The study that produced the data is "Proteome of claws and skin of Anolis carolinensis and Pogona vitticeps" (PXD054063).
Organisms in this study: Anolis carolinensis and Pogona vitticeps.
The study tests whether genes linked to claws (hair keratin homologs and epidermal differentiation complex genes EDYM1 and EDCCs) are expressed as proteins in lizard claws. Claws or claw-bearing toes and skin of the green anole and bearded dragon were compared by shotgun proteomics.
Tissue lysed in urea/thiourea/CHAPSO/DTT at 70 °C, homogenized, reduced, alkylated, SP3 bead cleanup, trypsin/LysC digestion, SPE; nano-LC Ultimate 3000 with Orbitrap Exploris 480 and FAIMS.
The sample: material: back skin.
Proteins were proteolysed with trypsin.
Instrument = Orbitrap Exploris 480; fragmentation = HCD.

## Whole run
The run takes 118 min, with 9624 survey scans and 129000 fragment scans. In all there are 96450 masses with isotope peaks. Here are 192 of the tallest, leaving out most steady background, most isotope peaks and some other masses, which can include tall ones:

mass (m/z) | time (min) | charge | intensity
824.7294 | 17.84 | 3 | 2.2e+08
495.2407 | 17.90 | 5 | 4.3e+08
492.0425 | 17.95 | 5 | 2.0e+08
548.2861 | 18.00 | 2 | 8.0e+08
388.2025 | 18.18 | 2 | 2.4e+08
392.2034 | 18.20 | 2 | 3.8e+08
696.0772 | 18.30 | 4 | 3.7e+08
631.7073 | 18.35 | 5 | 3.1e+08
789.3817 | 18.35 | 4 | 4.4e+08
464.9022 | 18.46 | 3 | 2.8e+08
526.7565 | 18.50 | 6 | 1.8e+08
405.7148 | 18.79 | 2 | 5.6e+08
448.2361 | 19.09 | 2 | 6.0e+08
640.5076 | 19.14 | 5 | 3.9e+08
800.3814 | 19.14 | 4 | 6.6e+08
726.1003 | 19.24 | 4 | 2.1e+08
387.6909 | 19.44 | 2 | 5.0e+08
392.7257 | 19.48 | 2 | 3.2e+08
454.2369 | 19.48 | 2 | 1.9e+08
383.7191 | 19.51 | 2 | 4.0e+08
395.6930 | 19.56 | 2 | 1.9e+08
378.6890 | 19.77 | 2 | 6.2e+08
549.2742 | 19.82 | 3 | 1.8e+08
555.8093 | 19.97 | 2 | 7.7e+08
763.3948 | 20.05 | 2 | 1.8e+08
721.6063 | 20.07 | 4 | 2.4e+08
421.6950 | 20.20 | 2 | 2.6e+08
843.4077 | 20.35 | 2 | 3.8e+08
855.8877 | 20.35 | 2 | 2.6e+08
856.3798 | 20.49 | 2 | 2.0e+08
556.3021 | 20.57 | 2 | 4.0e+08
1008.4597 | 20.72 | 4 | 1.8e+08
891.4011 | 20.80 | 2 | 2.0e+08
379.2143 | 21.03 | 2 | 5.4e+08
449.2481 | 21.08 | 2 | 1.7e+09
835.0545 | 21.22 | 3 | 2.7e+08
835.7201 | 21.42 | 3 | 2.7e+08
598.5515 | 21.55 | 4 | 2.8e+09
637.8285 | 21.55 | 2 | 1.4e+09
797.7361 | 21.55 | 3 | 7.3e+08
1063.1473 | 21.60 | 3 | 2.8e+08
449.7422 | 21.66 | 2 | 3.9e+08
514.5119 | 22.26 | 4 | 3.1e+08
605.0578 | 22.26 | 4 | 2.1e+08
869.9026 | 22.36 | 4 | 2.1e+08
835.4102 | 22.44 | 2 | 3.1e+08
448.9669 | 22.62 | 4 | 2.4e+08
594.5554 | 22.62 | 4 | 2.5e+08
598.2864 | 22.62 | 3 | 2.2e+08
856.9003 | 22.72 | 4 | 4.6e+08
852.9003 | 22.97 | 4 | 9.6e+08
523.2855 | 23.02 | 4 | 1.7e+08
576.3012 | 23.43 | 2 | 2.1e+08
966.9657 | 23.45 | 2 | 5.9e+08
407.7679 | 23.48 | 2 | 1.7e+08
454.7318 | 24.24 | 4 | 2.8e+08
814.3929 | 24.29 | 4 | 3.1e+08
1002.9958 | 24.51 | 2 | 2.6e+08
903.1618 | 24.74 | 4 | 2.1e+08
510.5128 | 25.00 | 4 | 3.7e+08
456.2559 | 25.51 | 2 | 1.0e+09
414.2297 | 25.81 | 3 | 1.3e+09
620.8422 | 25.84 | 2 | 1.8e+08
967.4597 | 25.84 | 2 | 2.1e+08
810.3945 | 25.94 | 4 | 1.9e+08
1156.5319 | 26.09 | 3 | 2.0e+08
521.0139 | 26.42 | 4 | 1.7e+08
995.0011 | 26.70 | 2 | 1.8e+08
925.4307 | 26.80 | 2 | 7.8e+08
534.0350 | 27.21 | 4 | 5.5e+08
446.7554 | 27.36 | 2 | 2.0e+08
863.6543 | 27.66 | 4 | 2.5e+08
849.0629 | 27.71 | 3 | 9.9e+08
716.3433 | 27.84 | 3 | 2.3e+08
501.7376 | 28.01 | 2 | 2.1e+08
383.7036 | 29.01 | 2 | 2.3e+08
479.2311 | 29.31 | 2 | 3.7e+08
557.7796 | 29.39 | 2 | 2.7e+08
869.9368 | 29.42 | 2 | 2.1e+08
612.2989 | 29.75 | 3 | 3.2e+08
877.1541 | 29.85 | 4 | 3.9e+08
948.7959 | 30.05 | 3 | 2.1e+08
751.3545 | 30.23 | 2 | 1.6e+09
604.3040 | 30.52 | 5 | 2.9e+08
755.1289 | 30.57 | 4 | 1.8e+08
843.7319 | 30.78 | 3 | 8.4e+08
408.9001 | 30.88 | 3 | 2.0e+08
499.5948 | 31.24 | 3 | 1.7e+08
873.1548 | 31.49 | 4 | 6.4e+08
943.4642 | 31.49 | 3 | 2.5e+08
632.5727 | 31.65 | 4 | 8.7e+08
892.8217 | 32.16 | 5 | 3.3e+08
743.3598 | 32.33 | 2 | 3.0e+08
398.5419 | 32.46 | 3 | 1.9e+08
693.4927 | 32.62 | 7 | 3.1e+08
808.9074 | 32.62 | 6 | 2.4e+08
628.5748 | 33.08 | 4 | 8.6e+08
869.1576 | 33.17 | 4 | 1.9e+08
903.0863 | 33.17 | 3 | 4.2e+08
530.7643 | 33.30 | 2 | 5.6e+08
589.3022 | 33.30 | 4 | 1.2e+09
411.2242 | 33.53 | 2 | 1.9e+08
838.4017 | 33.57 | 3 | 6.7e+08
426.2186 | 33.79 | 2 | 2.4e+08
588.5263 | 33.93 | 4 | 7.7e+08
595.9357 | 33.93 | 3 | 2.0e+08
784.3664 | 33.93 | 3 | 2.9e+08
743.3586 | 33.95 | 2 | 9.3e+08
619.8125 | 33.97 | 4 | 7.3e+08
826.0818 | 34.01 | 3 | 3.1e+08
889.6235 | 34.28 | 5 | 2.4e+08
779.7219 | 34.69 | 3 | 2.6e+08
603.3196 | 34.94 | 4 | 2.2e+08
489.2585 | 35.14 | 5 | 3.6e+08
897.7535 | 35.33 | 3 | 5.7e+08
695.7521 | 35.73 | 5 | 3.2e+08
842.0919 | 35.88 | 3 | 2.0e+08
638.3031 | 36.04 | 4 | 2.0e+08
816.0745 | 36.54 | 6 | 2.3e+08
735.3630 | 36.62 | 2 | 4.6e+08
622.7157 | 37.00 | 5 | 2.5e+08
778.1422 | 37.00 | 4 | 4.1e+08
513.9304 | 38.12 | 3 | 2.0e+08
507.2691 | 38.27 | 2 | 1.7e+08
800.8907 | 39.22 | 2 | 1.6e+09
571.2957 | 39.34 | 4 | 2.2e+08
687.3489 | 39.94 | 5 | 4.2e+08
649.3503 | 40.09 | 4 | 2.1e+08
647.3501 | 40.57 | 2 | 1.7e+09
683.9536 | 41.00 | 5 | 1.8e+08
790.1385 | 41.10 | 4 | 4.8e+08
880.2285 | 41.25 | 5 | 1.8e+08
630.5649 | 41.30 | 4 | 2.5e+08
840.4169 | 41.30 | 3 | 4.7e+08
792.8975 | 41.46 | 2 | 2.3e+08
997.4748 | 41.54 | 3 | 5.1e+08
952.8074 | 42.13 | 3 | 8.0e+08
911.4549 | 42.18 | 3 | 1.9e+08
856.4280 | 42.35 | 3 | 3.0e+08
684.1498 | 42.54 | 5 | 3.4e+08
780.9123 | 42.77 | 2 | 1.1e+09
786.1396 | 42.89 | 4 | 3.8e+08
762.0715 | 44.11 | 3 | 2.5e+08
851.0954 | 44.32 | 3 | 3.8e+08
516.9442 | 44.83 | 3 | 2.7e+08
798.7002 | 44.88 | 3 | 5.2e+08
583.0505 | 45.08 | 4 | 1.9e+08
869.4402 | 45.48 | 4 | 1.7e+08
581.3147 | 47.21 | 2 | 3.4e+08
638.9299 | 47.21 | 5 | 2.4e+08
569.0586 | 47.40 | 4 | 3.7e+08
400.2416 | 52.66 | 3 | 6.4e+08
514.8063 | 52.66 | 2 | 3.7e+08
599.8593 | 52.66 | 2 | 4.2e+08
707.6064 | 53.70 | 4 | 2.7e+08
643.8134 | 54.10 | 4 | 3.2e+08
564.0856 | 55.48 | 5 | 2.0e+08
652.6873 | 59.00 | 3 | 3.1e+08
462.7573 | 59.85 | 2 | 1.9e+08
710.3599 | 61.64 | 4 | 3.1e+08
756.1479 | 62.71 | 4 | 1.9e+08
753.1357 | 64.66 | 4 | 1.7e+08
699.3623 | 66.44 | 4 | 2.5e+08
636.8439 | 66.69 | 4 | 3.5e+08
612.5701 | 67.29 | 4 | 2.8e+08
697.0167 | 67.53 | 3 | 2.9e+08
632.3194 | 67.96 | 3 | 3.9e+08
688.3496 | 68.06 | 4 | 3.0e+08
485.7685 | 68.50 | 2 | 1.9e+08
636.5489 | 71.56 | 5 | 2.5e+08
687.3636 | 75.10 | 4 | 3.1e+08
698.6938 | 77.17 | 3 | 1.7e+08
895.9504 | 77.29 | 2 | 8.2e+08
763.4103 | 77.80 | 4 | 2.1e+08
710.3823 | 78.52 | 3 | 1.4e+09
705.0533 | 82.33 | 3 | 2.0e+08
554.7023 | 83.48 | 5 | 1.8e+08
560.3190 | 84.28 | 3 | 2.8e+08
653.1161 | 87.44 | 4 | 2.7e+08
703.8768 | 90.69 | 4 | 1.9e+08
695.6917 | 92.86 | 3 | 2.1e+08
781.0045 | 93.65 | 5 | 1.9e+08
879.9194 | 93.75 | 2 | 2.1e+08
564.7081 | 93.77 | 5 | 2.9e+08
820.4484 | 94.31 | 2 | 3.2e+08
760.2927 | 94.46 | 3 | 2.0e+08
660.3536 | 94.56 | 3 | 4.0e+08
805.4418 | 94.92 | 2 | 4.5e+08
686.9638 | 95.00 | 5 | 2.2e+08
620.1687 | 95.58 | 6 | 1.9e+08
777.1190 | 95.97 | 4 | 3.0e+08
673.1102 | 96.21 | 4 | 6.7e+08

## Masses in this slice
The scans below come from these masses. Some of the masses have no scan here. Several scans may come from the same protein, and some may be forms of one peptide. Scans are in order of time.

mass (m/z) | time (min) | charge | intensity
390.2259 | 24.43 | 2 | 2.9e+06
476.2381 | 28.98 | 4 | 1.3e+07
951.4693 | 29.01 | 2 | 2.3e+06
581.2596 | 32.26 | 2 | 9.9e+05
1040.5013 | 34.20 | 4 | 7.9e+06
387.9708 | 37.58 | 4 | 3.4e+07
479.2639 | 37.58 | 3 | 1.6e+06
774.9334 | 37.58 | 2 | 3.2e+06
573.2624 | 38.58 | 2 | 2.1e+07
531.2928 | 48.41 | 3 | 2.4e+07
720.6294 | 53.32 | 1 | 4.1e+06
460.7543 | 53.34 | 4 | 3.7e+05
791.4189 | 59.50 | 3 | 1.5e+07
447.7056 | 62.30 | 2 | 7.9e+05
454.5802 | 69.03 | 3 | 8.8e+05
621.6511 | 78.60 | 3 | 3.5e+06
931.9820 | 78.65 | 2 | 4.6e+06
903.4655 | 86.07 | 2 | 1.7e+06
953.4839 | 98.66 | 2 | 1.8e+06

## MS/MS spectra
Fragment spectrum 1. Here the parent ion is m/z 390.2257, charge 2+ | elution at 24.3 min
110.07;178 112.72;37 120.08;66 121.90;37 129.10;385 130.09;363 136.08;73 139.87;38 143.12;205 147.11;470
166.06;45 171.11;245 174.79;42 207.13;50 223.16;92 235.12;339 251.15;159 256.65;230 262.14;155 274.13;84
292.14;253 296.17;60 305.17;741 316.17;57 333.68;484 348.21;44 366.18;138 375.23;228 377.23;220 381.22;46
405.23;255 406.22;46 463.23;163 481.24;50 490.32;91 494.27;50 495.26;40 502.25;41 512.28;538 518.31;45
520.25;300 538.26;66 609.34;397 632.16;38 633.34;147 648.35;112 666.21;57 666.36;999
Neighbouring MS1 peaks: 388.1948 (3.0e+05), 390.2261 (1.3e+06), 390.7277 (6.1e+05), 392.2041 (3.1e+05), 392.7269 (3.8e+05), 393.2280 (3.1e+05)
Fragment assignments: y1 +K (147.11), y2 +D (262.14), y3 +L (375.23), y4 +H (512.28), y4^2 (256.65), y5 +P (609.34), y5^2 (305.17), y6 +G (666.36), y6^2 (333.68), b2 +LG (171.11), b4 +PH (405.23), b5 +L (518.31), b6 +D (633.34), y1-H2O (129.10), y1-NH3 (130.09), y4-H2O (494.27), y4-NH3 (495.26), y5-H2O^2 (296.17), y6-H2O (648.35), a2 (143.12), a4 (377.23), a5 (490.32), p-H2O^2 (381.22), int(PH-CO) (207.13), int(HL-CO) (223.16), int(PH) (235.12), int(HL) (251.15), int(GPH) (292.14), int(HLD) (366.18), int(PHLD) (463.23), immonium H (110.07)
Sequences that fit:
#1 LGPHLDK	99%

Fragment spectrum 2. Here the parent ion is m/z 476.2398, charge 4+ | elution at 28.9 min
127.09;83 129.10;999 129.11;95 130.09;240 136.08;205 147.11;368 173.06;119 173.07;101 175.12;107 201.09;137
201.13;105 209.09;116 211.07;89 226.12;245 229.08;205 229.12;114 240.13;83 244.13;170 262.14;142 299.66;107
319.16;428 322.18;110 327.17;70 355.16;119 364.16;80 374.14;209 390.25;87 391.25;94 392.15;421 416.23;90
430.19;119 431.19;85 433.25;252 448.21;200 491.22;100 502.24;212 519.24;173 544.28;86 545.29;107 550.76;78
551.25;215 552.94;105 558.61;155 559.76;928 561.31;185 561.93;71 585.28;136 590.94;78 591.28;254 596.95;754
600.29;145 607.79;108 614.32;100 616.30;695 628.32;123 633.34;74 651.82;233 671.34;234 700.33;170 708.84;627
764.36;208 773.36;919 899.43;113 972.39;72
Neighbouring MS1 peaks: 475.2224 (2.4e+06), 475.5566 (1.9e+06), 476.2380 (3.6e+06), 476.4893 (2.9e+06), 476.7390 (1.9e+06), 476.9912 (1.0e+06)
Fragment assignments: y1 +K (147.11), y2 +D (262.14), y3 +G (319.16), y4 +E (448.21), y5 +A (519.24), y9^2 (502.24), y10^2 +D (559.76), y11^2 +I (616.30), y12^2 +A (651.82), y13^2 +N (708.84), y14^2 +E (773.36), y15^3 +K (558.61), y16^3 +D (596.95), b2 +LD (229.12), b5 +KEN (600.29), b6 +A (671.34), b11^2 (628.32), y1-H2O (129.10), y1-NH3 (130.09), y2-H2O (244.13), y4-H2O (430.19), y10-H2O^2 (550.76), y10-NH3^2 (551.25), y11-NH3^2 (607.79), y13-NH3^2 (700.33), y14-H2O^2 (764.36), b6-H2O^2 (327.17), a2 (201.13), int(GD) (173.06), int(AE) (201.09), immonium R (129.11)
Sequences that fit:
#1 LDKENAIDRAEQAEGDK	99%

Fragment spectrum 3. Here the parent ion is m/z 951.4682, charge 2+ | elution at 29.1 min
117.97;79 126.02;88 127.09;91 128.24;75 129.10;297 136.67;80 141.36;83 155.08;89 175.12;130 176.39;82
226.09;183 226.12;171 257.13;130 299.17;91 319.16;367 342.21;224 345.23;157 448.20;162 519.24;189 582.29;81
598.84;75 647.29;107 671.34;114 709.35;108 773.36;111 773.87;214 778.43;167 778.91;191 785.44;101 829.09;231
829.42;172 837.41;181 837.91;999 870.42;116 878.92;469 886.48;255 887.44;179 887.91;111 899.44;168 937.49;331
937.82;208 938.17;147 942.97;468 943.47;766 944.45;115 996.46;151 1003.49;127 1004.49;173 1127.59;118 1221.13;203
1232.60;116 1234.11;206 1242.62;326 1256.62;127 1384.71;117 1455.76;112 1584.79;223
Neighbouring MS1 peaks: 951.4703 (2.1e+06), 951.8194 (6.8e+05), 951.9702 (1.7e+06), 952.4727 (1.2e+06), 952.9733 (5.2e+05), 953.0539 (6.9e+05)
Same neutral mass as scan 2, at another charge and at about the same time. Recurring here: that scan's b6, y3, y4, y5 and y14^2.
Fragment assignments: y3 +GDK (319.16), y4 +E (448.20), y5 +A (519.24), y6 +Q (647.29), y9 +RAE (1003.49), y14^2 (773.36), y15^2 +K (837.41), b6 (671.34), b8 +ID (899.44), y1-H2O (129.10), b5-H2O (582.29), p-NH3^2 (942.97), p-NH3^2 13C (943.47)
Sequences that fit:
#1 LDKENAIDRAEQAEGDK	99%

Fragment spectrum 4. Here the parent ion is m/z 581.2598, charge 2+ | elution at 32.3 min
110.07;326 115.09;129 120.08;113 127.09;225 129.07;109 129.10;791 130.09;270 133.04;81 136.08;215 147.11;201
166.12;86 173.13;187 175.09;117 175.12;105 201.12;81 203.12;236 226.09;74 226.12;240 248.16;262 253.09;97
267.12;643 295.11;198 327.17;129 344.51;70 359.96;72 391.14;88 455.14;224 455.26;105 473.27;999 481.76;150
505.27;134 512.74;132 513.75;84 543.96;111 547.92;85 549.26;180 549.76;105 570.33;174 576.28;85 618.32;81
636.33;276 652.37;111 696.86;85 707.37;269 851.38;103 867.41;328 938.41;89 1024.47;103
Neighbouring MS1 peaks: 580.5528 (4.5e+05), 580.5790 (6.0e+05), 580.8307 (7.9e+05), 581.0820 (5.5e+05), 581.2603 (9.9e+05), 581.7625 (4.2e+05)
Fragment assignments: y1 +K (147.11), y2 +T (248.16), y4 +PQ (473.27), y5 +Y (636.33), y6 +A (707.37), y7 +C(+57.02) (867.41), b2 +M(+15.99)F (295.11), b3 +C(+57.02) (455.14), y1-H2O (129.10), y1-NH3 (130.09), y4-H2O (455.26), b3-CH4SO (391.14), a2 (267.12), p-CH4SO^2 (549.26), int(PQ) (226.12), int(PQT) (327.17), immonium F (120.08), immonium C(cam) (133.04), immonium Y (136.08)
Sequences that fit:
#1 M(+15.99)FC(+57.02)AYPQTK	99%

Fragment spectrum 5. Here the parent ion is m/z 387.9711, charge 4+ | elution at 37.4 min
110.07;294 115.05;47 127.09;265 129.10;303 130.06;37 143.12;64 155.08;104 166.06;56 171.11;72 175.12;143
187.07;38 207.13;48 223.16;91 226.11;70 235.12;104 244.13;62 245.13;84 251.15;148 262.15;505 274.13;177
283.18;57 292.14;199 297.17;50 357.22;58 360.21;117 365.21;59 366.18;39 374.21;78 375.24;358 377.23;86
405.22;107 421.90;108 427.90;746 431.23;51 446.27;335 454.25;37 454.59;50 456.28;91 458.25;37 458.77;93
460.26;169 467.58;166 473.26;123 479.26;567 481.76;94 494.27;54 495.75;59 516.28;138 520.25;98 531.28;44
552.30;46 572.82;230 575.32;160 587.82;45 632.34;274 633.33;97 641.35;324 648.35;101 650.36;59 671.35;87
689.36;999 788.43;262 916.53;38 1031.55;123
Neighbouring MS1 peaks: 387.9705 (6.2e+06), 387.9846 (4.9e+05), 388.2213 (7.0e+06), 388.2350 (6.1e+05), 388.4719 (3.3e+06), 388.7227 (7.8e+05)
Compared with scan 1, this peptide measures about 769.42 Da heavier. Recurring here: scan 1's b2, b4 and b6. Moved by the same mass, divided by the ion's charge: scan 1's y1 to 916.53 (y9 here), y2 to 1031.55 (y10 here), y4^2 to 641.35 (y12^2 here).
Fragment assignments: y1 +R (175.12), y2 +S (262.15), y3 +L (375.24), y4 +A (446.27), y5 +E (575.32), y6 +G (632.34), y7 +G (689.36), y8 +V (788.43), y9 +K (916.53), y9^2 (458.77), y10 +D (1031.55), y10^2 (516.28), y11^2 +L (572.82), y12^2 +H (641.35), y12^3 (427.90), y13^3 +P (460.26), y14^3 +G (479.26), b2 +LG (171.11), b4 +PH (405.22), b6 +LD (633.33), b11^2 (552.30), b12^2 +A (587.82), y2-NH3 (245.13), y7-H2O (671.35), a2 (143.12), a4 (377.23), int(GG) (115.05), int(GP-CO) (127.09), int(GP) (155.08), int(GE) (187.07), int(PH-CO) (207.13), int(HL-CO) (223.16), int(PH) (235.12), int(DK) (244.13), int(HL) (251.15), int(GPH) (292.14), int(HLD) (366.18), int(LDKV) (456.28), int(HLDK) (494.27), immonium H (110.07)
Sequences that fit:
#1 LGPHLDKVGGEALSR	99%

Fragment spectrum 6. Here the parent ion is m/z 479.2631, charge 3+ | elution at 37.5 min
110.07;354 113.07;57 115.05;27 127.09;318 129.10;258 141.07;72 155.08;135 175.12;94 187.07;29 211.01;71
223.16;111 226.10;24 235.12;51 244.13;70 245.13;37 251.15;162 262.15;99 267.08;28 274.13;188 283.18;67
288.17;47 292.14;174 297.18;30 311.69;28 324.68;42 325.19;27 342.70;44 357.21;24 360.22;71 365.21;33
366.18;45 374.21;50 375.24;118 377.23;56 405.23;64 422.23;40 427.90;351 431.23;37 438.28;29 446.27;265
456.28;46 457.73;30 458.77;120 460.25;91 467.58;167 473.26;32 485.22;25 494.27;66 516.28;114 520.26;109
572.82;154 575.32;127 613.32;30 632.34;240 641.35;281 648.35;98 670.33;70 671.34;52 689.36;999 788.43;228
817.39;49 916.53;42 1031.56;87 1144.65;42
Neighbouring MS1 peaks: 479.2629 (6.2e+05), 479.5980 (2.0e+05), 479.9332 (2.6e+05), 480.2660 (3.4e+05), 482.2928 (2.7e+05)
Relative to scan 5, the neutral mass is about 113.09 Da lighter. The two peak together, so the shorter may have broken off the longer in the ion source. The peaks in common include scan 5's y9, y9^2, y10, y10^2, y11^2, y12^2, y12^3 and y13^3. Shifted by that mass: that scan's b4 to 292.14 (b3 here), b6 to 520.26 (b5 here).
Fragment assignments: y1 +R (175.12), y2 +S (262.15), y3 +L (375.24), y4 +A (446.27), y5 +E (575.32), y6 +G (632.34), y7 +G (689.36), y8 +V (788.43), y9 +K (916.53), y9^2 (458.77), y10 +D (1031.56), y10^2 (516.28), y11 +L (1144.65), y11^2 (572.82), y12^2 +H (641.35), y12^3 (427.90), y13^3 +P (460.25), b2 +GP (155.08), b3 +H (292.14), b4 +L (405.23), b5 +D (520.26), b6 +K (648.35), b6^2 (324.68), b7^2 +V (374.21), b9^2 +GG (431.23), y2-NH3 (245.13), y7-H2O (671.34), b3-H2O (274.13), b7-H2O^2 (365.21), b9-H2O^2 (422.23), a2 (127.09), a4 (377.23), p-H2O^3 (473.26), int(GG) (115.05), int(GE) (187.07), int(HL-CO) (223.16), int(PH) (235.12), int(DK) (244.13), int(HL) (251.15), int(LDK) (357.21), int(HLD) (366.18), int(LDKV) (456.28), int(HLDK) (494.27), immonium H (110.07)
Sequences that fit:
#1 GPHLDKVGGEALSR	99%

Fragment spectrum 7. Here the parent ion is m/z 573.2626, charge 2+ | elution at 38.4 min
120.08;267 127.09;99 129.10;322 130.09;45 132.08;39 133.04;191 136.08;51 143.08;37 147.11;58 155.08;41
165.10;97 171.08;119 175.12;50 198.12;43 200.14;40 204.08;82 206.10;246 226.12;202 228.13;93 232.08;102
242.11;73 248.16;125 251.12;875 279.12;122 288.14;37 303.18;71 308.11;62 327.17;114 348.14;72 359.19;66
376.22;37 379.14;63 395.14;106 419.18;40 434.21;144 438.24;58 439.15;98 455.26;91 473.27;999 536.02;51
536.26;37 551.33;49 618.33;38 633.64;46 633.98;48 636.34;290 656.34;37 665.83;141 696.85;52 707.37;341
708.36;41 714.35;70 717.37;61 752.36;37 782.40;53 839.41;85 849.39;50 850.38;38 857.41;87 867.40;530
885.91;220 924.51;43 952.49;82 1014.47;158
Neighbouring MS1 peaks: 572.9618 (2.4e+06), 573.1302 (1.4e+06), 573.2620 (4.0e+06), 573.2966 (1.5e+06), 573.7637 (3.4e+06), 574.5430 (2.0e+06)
Compared with scan 4, the neutral mass is about 15.99 Da lighter. Recurring here: that scan's y1, y2, y4, y5, y6 and y7. Shifted by that mass: that scan's b2 to 279.12, b3 to 439.15.
Fragment assignments: y1 +K (147.11), y2 +T (248.16), y3 +Q (376.22), y4 +P (473.27), y5 +Y (636.34), y6 +A (707.37), y7 +C(+57.02) (867.40), y8 +F (1014.47), b2 +MF (279.12), b3 +C(+57.02) (439.15), y1-H2O (129.10), y1-NH3 (130.09), y3-NH3 (359.19), y4-H2O (455.26), y4-H2O^2 (228.13), y5-H2O (618.33), y7-H2O (849.39), y7-NH3 (850.38), a2 (251.12), int(PQ-CO) (198.12), int(C(+57.02)A-CO) (204.08), int(PQ) (226.12), int(C(+57.02)A) (232.08), int(FC(+57.02)) (308.11), int(PQT) (327.17), int(FC(+57.02)A) (379.14), int(C(+57.02)AY) (395.14), immonium F (120.08), immonium C(cam) (133.04), immonium Y (136.08)
Sequences that fit:
#1 MFC(+57.02)AYPQTK	99%

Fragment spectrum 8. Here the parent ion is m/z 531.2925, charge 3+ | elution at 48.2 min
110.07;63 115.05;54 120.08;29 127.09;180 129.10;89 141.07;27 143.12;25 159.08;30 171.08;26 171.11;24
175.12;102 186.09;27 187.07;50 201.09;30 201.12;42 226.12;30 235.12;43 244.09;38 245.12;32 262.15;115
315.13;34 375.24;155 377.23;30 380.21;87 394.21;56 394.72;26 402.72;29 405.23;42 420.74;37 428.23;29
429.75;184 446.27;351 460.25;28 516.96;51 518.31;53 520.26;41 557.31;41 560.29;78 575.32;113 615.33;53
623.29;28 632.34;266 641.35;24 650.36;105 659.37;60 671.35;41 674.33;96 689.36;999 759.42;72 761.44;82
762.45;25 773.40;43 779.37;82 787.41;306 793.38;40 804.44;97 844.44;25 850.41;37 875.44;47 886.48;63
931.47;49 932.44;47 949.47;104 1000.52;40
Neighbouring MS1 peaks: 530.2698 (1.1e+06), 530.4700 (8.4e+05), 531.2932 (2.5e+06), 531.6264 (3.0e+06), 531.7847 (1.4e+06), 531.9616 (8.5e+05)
Fragment assignments: no ion series assigned
Sequences that fit: unassigned

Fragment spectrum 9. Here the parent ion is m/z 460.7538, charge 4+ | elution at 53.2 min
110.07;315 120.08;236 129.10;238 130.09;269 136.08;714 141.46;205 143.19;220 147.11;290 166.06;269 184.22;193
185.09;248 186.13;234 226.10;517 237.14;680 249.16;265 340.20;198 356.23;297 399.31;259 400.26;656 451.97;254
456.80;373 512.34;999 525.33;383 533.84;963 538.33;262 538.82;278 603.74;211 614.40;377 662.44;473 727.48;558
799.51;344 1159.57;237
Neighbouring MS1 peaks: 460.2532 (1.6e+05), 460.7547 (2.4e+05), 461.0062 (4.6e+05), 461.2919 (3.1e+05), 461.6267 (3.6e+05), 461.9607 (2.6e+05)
Fragment assignments: y1 +K (147.11), y5 (662.44), y6 +H (799.51), y6^2 (400.26), y7^2 +L (456.80), y8^2 +Y (538.33), b2 +VH (237.14), y1-H2O (129.10), y1-NH3 (130.09), immonium H (110.07), immonium F (120.08), immonium Y (136.08)
Sequences that fit:
#1 VHVGNEEYLHLRVFK	90%

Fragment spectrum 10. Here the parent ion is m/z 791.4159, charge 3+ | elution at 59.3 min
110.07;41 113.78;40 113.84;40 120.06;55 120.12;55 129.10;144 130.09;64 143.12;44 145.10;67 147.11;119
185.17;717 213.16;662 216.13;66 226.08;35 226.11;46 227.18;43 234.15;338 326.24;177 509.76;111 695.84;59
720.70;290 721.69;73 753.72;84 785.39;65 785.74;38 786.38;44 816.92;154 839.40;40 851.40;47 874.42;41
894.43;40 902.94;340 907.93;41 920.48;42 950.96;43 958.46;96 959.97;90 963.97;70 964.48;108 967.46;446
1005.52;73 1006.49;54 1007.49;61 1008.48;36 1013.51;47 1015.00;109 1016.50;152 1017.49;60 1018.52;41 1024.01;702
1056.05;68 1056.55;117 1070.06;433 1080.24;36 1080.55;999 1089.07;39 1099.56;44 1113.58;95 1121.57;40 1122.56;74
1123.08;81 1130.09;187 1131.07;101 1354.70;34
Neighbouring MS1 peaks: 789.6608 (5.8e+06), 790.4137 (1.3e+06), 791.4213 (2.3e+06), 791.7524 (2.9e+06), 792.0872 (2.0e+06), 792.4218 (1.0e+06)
Fragment assignments: y1 +K (147.11), y2 +S (234.15), y9 (1018.52), y9^2 (509.76), y12^2 +RSE (695.84), y14^2 +LE (816.92), y15^2 +D (874.42), y16^2 +G (902.94), y17^2 +E (967.46), y18^2 +L (1024.01), y19^2 +I (1080.55), y19^3 (720.70), y20^2 +V (1130.09), y20^3 (753.72), b2 +LV (213.16), b3 +I (326.24), b16^2 (920.48), b18^2 +VA (1005.52), b19^2 +E (1070.06), b20^2 +S (1113.58), y1-H2O (129.10), y1-NH3 (130.09), y2-H2O (216.13), y16-NH3^2 (894.43), y17-H2O^2 (958.46), y18-H2O^2 (1015.00), y20-NH3^2 (1121.57), a2 (185.17), p-NH3^3 (785.74), int(IL) (227.18)
Sequences that fit:
#1 LVILEGDLERSEERAEVAESK	99%

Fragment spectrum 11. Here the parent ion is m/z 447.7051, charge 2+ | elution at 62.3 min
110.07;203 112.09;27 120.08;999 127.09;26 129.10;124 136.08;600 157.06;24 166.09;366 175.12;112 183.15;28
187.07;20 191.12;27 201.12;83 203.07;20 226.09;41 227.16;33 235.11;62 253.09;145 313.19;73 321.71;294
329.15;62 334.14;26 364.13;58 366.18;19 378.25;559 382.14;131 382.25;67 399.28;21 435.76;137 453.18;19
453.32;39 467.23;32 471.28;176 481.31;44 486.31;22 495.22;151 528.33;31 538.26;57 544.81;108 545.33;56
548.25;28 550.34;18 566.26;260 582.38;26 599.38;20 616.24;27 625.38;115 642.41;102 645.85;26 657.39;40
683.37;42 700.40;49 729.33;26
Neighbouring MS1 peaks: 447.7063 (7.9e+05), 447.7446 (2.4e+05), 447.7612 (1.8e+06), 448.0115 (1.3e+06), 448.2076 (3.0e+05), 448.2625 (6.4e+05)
Fragment assignments: y1 +F (166.09), y2 +Y (329.15), b2 +HD (253.09), b3 +E (382.14), b4 +L (495.22), b5 +A (566.26), b3-H2O (364.13), b5-H2O (548.25), a4 (467.23), a5 (538.26), int(AY) (235.11), immonium H (110.07), immonium F (120.08), immonium Y (136.08)
Sequences that fit:
#1 HDELAYF	98%

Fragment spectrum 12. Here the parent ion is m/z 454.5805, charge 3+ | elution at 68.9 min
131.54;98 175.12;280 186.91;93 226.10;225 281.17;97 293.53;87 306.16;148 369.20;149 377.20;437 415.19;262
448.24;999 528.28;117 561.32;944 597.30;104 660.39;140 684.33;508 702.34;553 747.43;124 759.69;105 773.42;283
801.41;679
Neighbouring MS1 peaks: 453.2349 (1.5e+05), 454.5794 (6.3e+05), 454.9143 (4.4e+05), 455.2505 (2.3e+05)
Fragment assignments: y1 +R (175.12), y2 +M (306.16), y3 +A (377.20), y4 +A (448.24), y5 +L (561.32), y5^2 (281.17), y6 +V (660.39), y7 +S (747.43), b3 +REE (415.19), b4 +L (528.28), b6 +SS (702.34), b7 +V (801.41), b5-H2O (597.30), b6-H2O (684.33), a7 (773.42)
Sequences that fit:
#1 REELSSVLAAMR	99%

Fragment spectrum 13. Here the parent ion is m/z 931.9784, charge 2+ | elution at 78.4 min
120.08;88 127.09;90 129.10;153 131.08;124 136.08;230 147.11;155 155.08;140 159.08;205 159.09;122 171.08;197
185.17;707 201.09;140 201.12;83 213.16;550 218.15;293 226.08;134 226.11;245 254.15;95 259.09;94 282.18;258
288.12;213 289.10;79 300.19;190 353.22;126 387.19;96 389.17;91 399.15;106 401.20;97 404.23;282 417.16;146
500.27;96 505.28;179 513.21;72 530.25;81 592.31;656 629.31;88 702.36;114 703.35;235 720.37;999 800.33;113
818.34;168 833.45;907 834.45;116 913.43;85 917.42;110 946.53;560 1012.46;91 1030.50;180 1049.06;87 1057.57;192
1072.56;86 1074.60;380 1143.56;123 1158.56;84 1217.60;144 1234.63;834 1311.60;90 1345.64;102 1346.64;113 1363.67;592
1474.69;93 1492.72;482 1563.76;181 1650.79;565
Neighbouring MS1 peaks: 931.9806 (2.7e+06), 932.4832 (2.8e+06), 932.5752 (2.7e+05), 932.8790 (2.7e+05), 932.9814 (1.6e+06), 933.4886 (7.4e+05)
Fragment assignments: y1 +K (147.11), y2 +A (218.15), y3 +W (404.23), y4 +T (505.28), y5 +S (592.31), y6 +Q (720.37), y7 +I (833.45), y8 +L (946.53), y9 +Q (1074.60), y10 +C(+57.02) (1234.63), y11 +E (1363.67), y12 +E (1492.72), y13 +A (1563.76), y14 +S (1650.79), b2 +VL (213.16), b3 +S (300.19), b5 +AE (500.27), b6 +E (629.31), b8 +C(+57.02)Q (917.42), b9 +L (1030.50), b10 +I (1143.56), y1-H2O (129.10), y2-NH3 (201.12), y6-H2O (702.36), y6-NH3 (703.35), y9-NH3 (1057.57), y10-NH3 (1217.60), y11-H2O (1345.64), y11-NH3 (1346.64), y12-H2O (1474.69), b3-H2O (282.18), b4-H2O (353.22), b9-H2O (1012.46), a2 (185.17), int(SA-CO) (131.08), int(SA) (159.08), int(AE) (201.09), int(EE) (259.09), int(SAE) (288.12), int(C(+57.02)Q) (289.10), int(LSAE) (401.20), int(SAEE) (417.16), immonium W (159.09)
Sequences that fit:
#1 VLSAEEC(+57.02)QLIQSTWAK	99%

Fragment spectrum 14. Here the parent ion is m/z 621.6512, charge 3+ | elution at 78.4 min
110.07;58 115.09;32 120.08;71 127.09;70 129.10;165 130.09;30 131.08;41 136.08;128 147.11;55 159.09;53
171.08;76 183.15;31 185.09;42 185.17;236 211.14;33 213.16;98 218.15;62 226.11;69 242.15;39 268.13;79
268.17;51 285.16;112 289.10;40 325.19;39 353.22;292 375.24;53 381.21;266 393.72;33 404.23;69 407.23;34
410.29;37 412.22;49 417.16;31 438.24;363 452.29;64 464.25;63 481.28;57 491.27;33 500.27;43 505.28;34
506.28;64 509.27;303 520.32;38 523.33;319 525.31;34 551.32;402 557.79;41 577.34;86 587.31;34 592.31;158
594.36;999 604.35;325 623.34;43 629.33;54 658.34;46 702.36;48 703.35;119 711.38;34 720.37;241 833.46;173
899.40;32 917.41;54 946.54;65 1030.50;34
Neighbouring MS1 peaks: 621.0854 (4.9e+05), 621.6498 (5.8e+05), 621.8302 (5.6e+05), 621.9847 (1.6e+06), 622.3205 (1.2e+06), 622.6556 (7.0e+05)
Same neutral mass as scan 13, at another charge and at about the same time. Recurring here: scan 13's y1, y2, y3, y4, y5, y6, y7 and y8.
Fragment assignments: y1 +K (147.11), y2 +A (218.15), y3 +W (404.23), y4 +T (505.28), y5 +S (592.31), y6 +Q (720.37), y7 +I (833.46), y8 +L (946.54), b2 +VL (213.16), b5 +SAE (500.27), b8 +EC(+57.02)Q (917.41), b9 +L (1030.50), y1-H2O (129.10), y1-NH3 (130.09), y6-H2O (702.36), y6-NH3 (703.35), b4-H2O (353.22), b8-H2O (899.40), a2 (185.17), immonium W (159.09)
Sequences that fit:
#1 VLSAEEC(+57.02)QLIQSTWAK	99%

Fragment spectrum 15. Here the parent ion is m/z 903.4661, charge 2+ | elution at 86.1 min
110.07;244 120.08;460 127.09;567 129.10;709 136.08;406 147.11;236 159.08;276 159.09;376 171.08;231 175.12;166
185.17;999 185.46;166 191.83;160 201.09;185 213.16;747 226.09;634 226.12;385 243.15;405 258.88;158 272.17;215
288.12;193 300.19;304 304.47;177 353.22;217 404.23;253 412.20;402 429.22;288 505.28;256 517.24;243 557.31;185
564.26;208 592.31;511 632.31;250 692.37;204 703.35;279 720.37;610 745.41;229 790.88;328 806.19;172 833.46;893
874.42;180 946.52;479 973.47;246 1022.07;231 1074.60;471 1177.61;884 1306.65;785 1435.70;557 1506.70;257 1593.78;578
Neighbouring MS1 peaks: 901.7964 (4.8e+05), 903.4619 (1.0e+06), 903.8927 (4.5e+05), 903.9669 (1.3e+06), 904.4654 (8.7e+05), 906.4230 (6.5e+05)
Relative to scan 14, the neutral mass is about 57.01 Da lighter. Shared peaks include scan 14's b2, y1, y3, y4, y5, y6, y7 and y8. Moved by the same mass: that scan's b9 to 973.47.
Fragment assignments: y1 +K (147.11), y3 +WA (404.23), y4 +T (505.28), y5 +S (592.31), y6 +Q (720.37), y7 +I (833.46), y8 +L (946.52), y9 +Q (1074.60), y10 +C (1177.61), y11 +E (1306.65), y12 +E (1435.70), y14 +SA (1593.78), b2 +VL (213.16), b3 +S (300.19), b9 (973.47), y1-H2O (129.10), y6-NH3 (703.35), b4-H2O (353.22), a2 (185.17), int(SA) (159.08), int(AE) (201.09), int(SAE) (288.12), immonium W (159.09)
Sequences that fit:
#1 VLSAEECQLIQSTWAK	99%

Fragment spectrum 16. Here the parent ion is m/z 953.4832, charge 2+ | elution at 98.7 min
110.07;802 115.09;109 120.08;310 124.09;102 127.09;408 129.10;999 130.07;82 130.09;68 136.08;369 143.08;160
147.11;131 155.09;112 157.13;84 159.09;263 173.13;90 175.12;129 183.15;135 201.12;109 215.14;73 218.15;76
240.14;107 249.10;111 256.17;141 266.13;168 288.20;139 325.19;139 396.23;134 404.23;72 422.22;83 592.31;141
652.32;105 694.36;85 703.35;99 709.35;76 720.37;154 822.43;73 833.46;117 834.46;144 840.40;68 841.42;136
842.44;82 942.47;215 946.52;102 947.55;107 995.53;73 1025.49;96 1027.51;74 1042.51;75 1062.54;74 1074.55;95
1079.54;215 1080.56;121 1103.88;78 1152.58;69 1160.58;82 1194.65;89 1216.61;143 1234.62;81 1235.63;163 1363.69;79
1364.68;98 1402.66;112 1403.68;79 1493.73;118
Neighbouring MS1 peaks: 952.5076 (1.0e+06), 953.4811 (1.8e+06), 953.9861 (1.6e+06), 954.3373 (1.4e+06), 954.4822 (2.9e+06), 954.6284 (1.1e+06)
Compared with scan 13, this peptide measures about 43.01 Da heavier. Recurring here: that scan's y1, y2, y3, y5, y6, y7, y10 and y11. Moved by the same mass: that scan's b2 to 256.17.
Fragment assignments: y1 +K (147.11), y2 +A (218.15), y3 +W (404.23), y5 +ST (592.31), y6 +Q (720.37), y7 +I (833.46), y10 +C(+57.02)QL (1234.62), y11 +E (1363.69), b1 +(+43.01)-V (143.08), b2 +L (256.17), y1-H2O (129.10), y1-NH3 (130.09), y2-NH3 (201.12), y6-NH3 (703.35), y10-H2O (1216.61), b3-H2O (325.19), b4-H2O (396.23), a1 (115.09), immonium W (159.09)
Sequences that fit:
#1 (+43.01)-VLSAEEC(+57.02)QLIQSTWAK	85%

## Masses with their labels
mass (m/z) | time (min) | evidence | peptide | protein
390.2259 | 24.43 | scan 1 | LGPHLDK | Hemoglobin subunit alpha-D-like (A0A6J0V5V6) (or a close relative)
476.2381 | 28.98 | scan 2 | LDKENAIDRAEQAEGDK | TPM2
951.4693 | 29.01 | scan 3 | LDKENAIDRAEQAEGDK | TPM2
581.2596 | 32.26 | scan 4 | M(+15.99)FC(+57.02)AYPQTK | Hemoglobin subunit alpha-D-like (A0A6J0V5V6) (or a close relative)
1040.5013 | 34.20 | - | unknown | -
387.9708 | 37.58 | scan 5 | LGPHLDKVGGEALSR | Hemoglobin subunit alpha-D-like (A0A6J0V5V6) (or a close relative)
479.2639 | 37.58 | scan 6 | GPHLDKVGGEALSR | Hemoglobin subunit alpha-D-like (A0A6J0V5V6) (or a close relative)
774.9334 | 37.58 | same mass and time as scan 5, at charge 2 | LGPHLDKVGGEALSR | Hemoglobin subunit alpha-D-like (A0A6J0V5V6) (or a close relative)
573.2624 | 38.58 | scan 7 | MFC(+57.02)AYPQTK | Hemoglobin subunit alpha-D-like (A0A6J0V5V6) (or a close relative)
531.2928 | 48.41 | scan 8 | unknown | -
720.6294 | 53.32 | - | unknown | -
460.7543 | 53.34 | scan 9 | VHVGNEEYLHLRVFK | Cystatin-B-like (A0A6J0T9J9)
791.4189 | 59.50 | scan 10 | LVILEGDLERSEERAEVAESK | a variant or close relative of TPM2
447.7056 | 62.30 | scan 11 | HDELAYF | Cystatin-B-like (A0A6J0T9J9)
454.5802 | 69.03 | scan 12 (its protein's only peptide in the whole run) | REELSSVLAAMR | RPL36 (rests on one peptide)
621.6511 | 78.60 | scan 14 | VLSAEEC(+57.02)QLIQSTWAK | Hemoglobin subunit alpha-D-like (A0A6J0V5V6) (or a close relative)
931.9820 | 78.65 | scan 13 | VLSAEEC(+57.02)QLIQSTWAK | Hemoglobin subunit alpha-D-like (A0A6J0V5V6) (or a close relative)
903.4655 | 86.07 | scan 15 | VLSAEECQLIQSTWAK | Hemoglobin subunit alpha-D-like (A0A6J0V5V6) (or a close relative)
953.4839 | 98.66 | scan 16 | (+43.01)-VLSAEEC(+57.02)QLIQSTWAK | Hemoglobin subunit alpha-D-like (A0A6J0V5V6) (or a close relative)

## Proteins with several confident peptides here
- Scans 1, 4, 5, 6, 7, 13, 14, 15 and 16: 5 peptides of Hemoglobin subunit alpha-D-like (LOC110089112, A0A6J0V5V6). These scans cover residues 2-41 of its 142 residues.
- Scans 2, 3 and 10: 2 peptides of Tropomyosin beta chain isoform X4 (TPM2, A0ABM5FUX8) or of its close relatives.
- Scans 9 and 11: 2 peptides of Cystatin-B-like (LOC110076959, A0A6J0T9J9). These scans cover residues 58-72 and 93-99 of its 99 residues.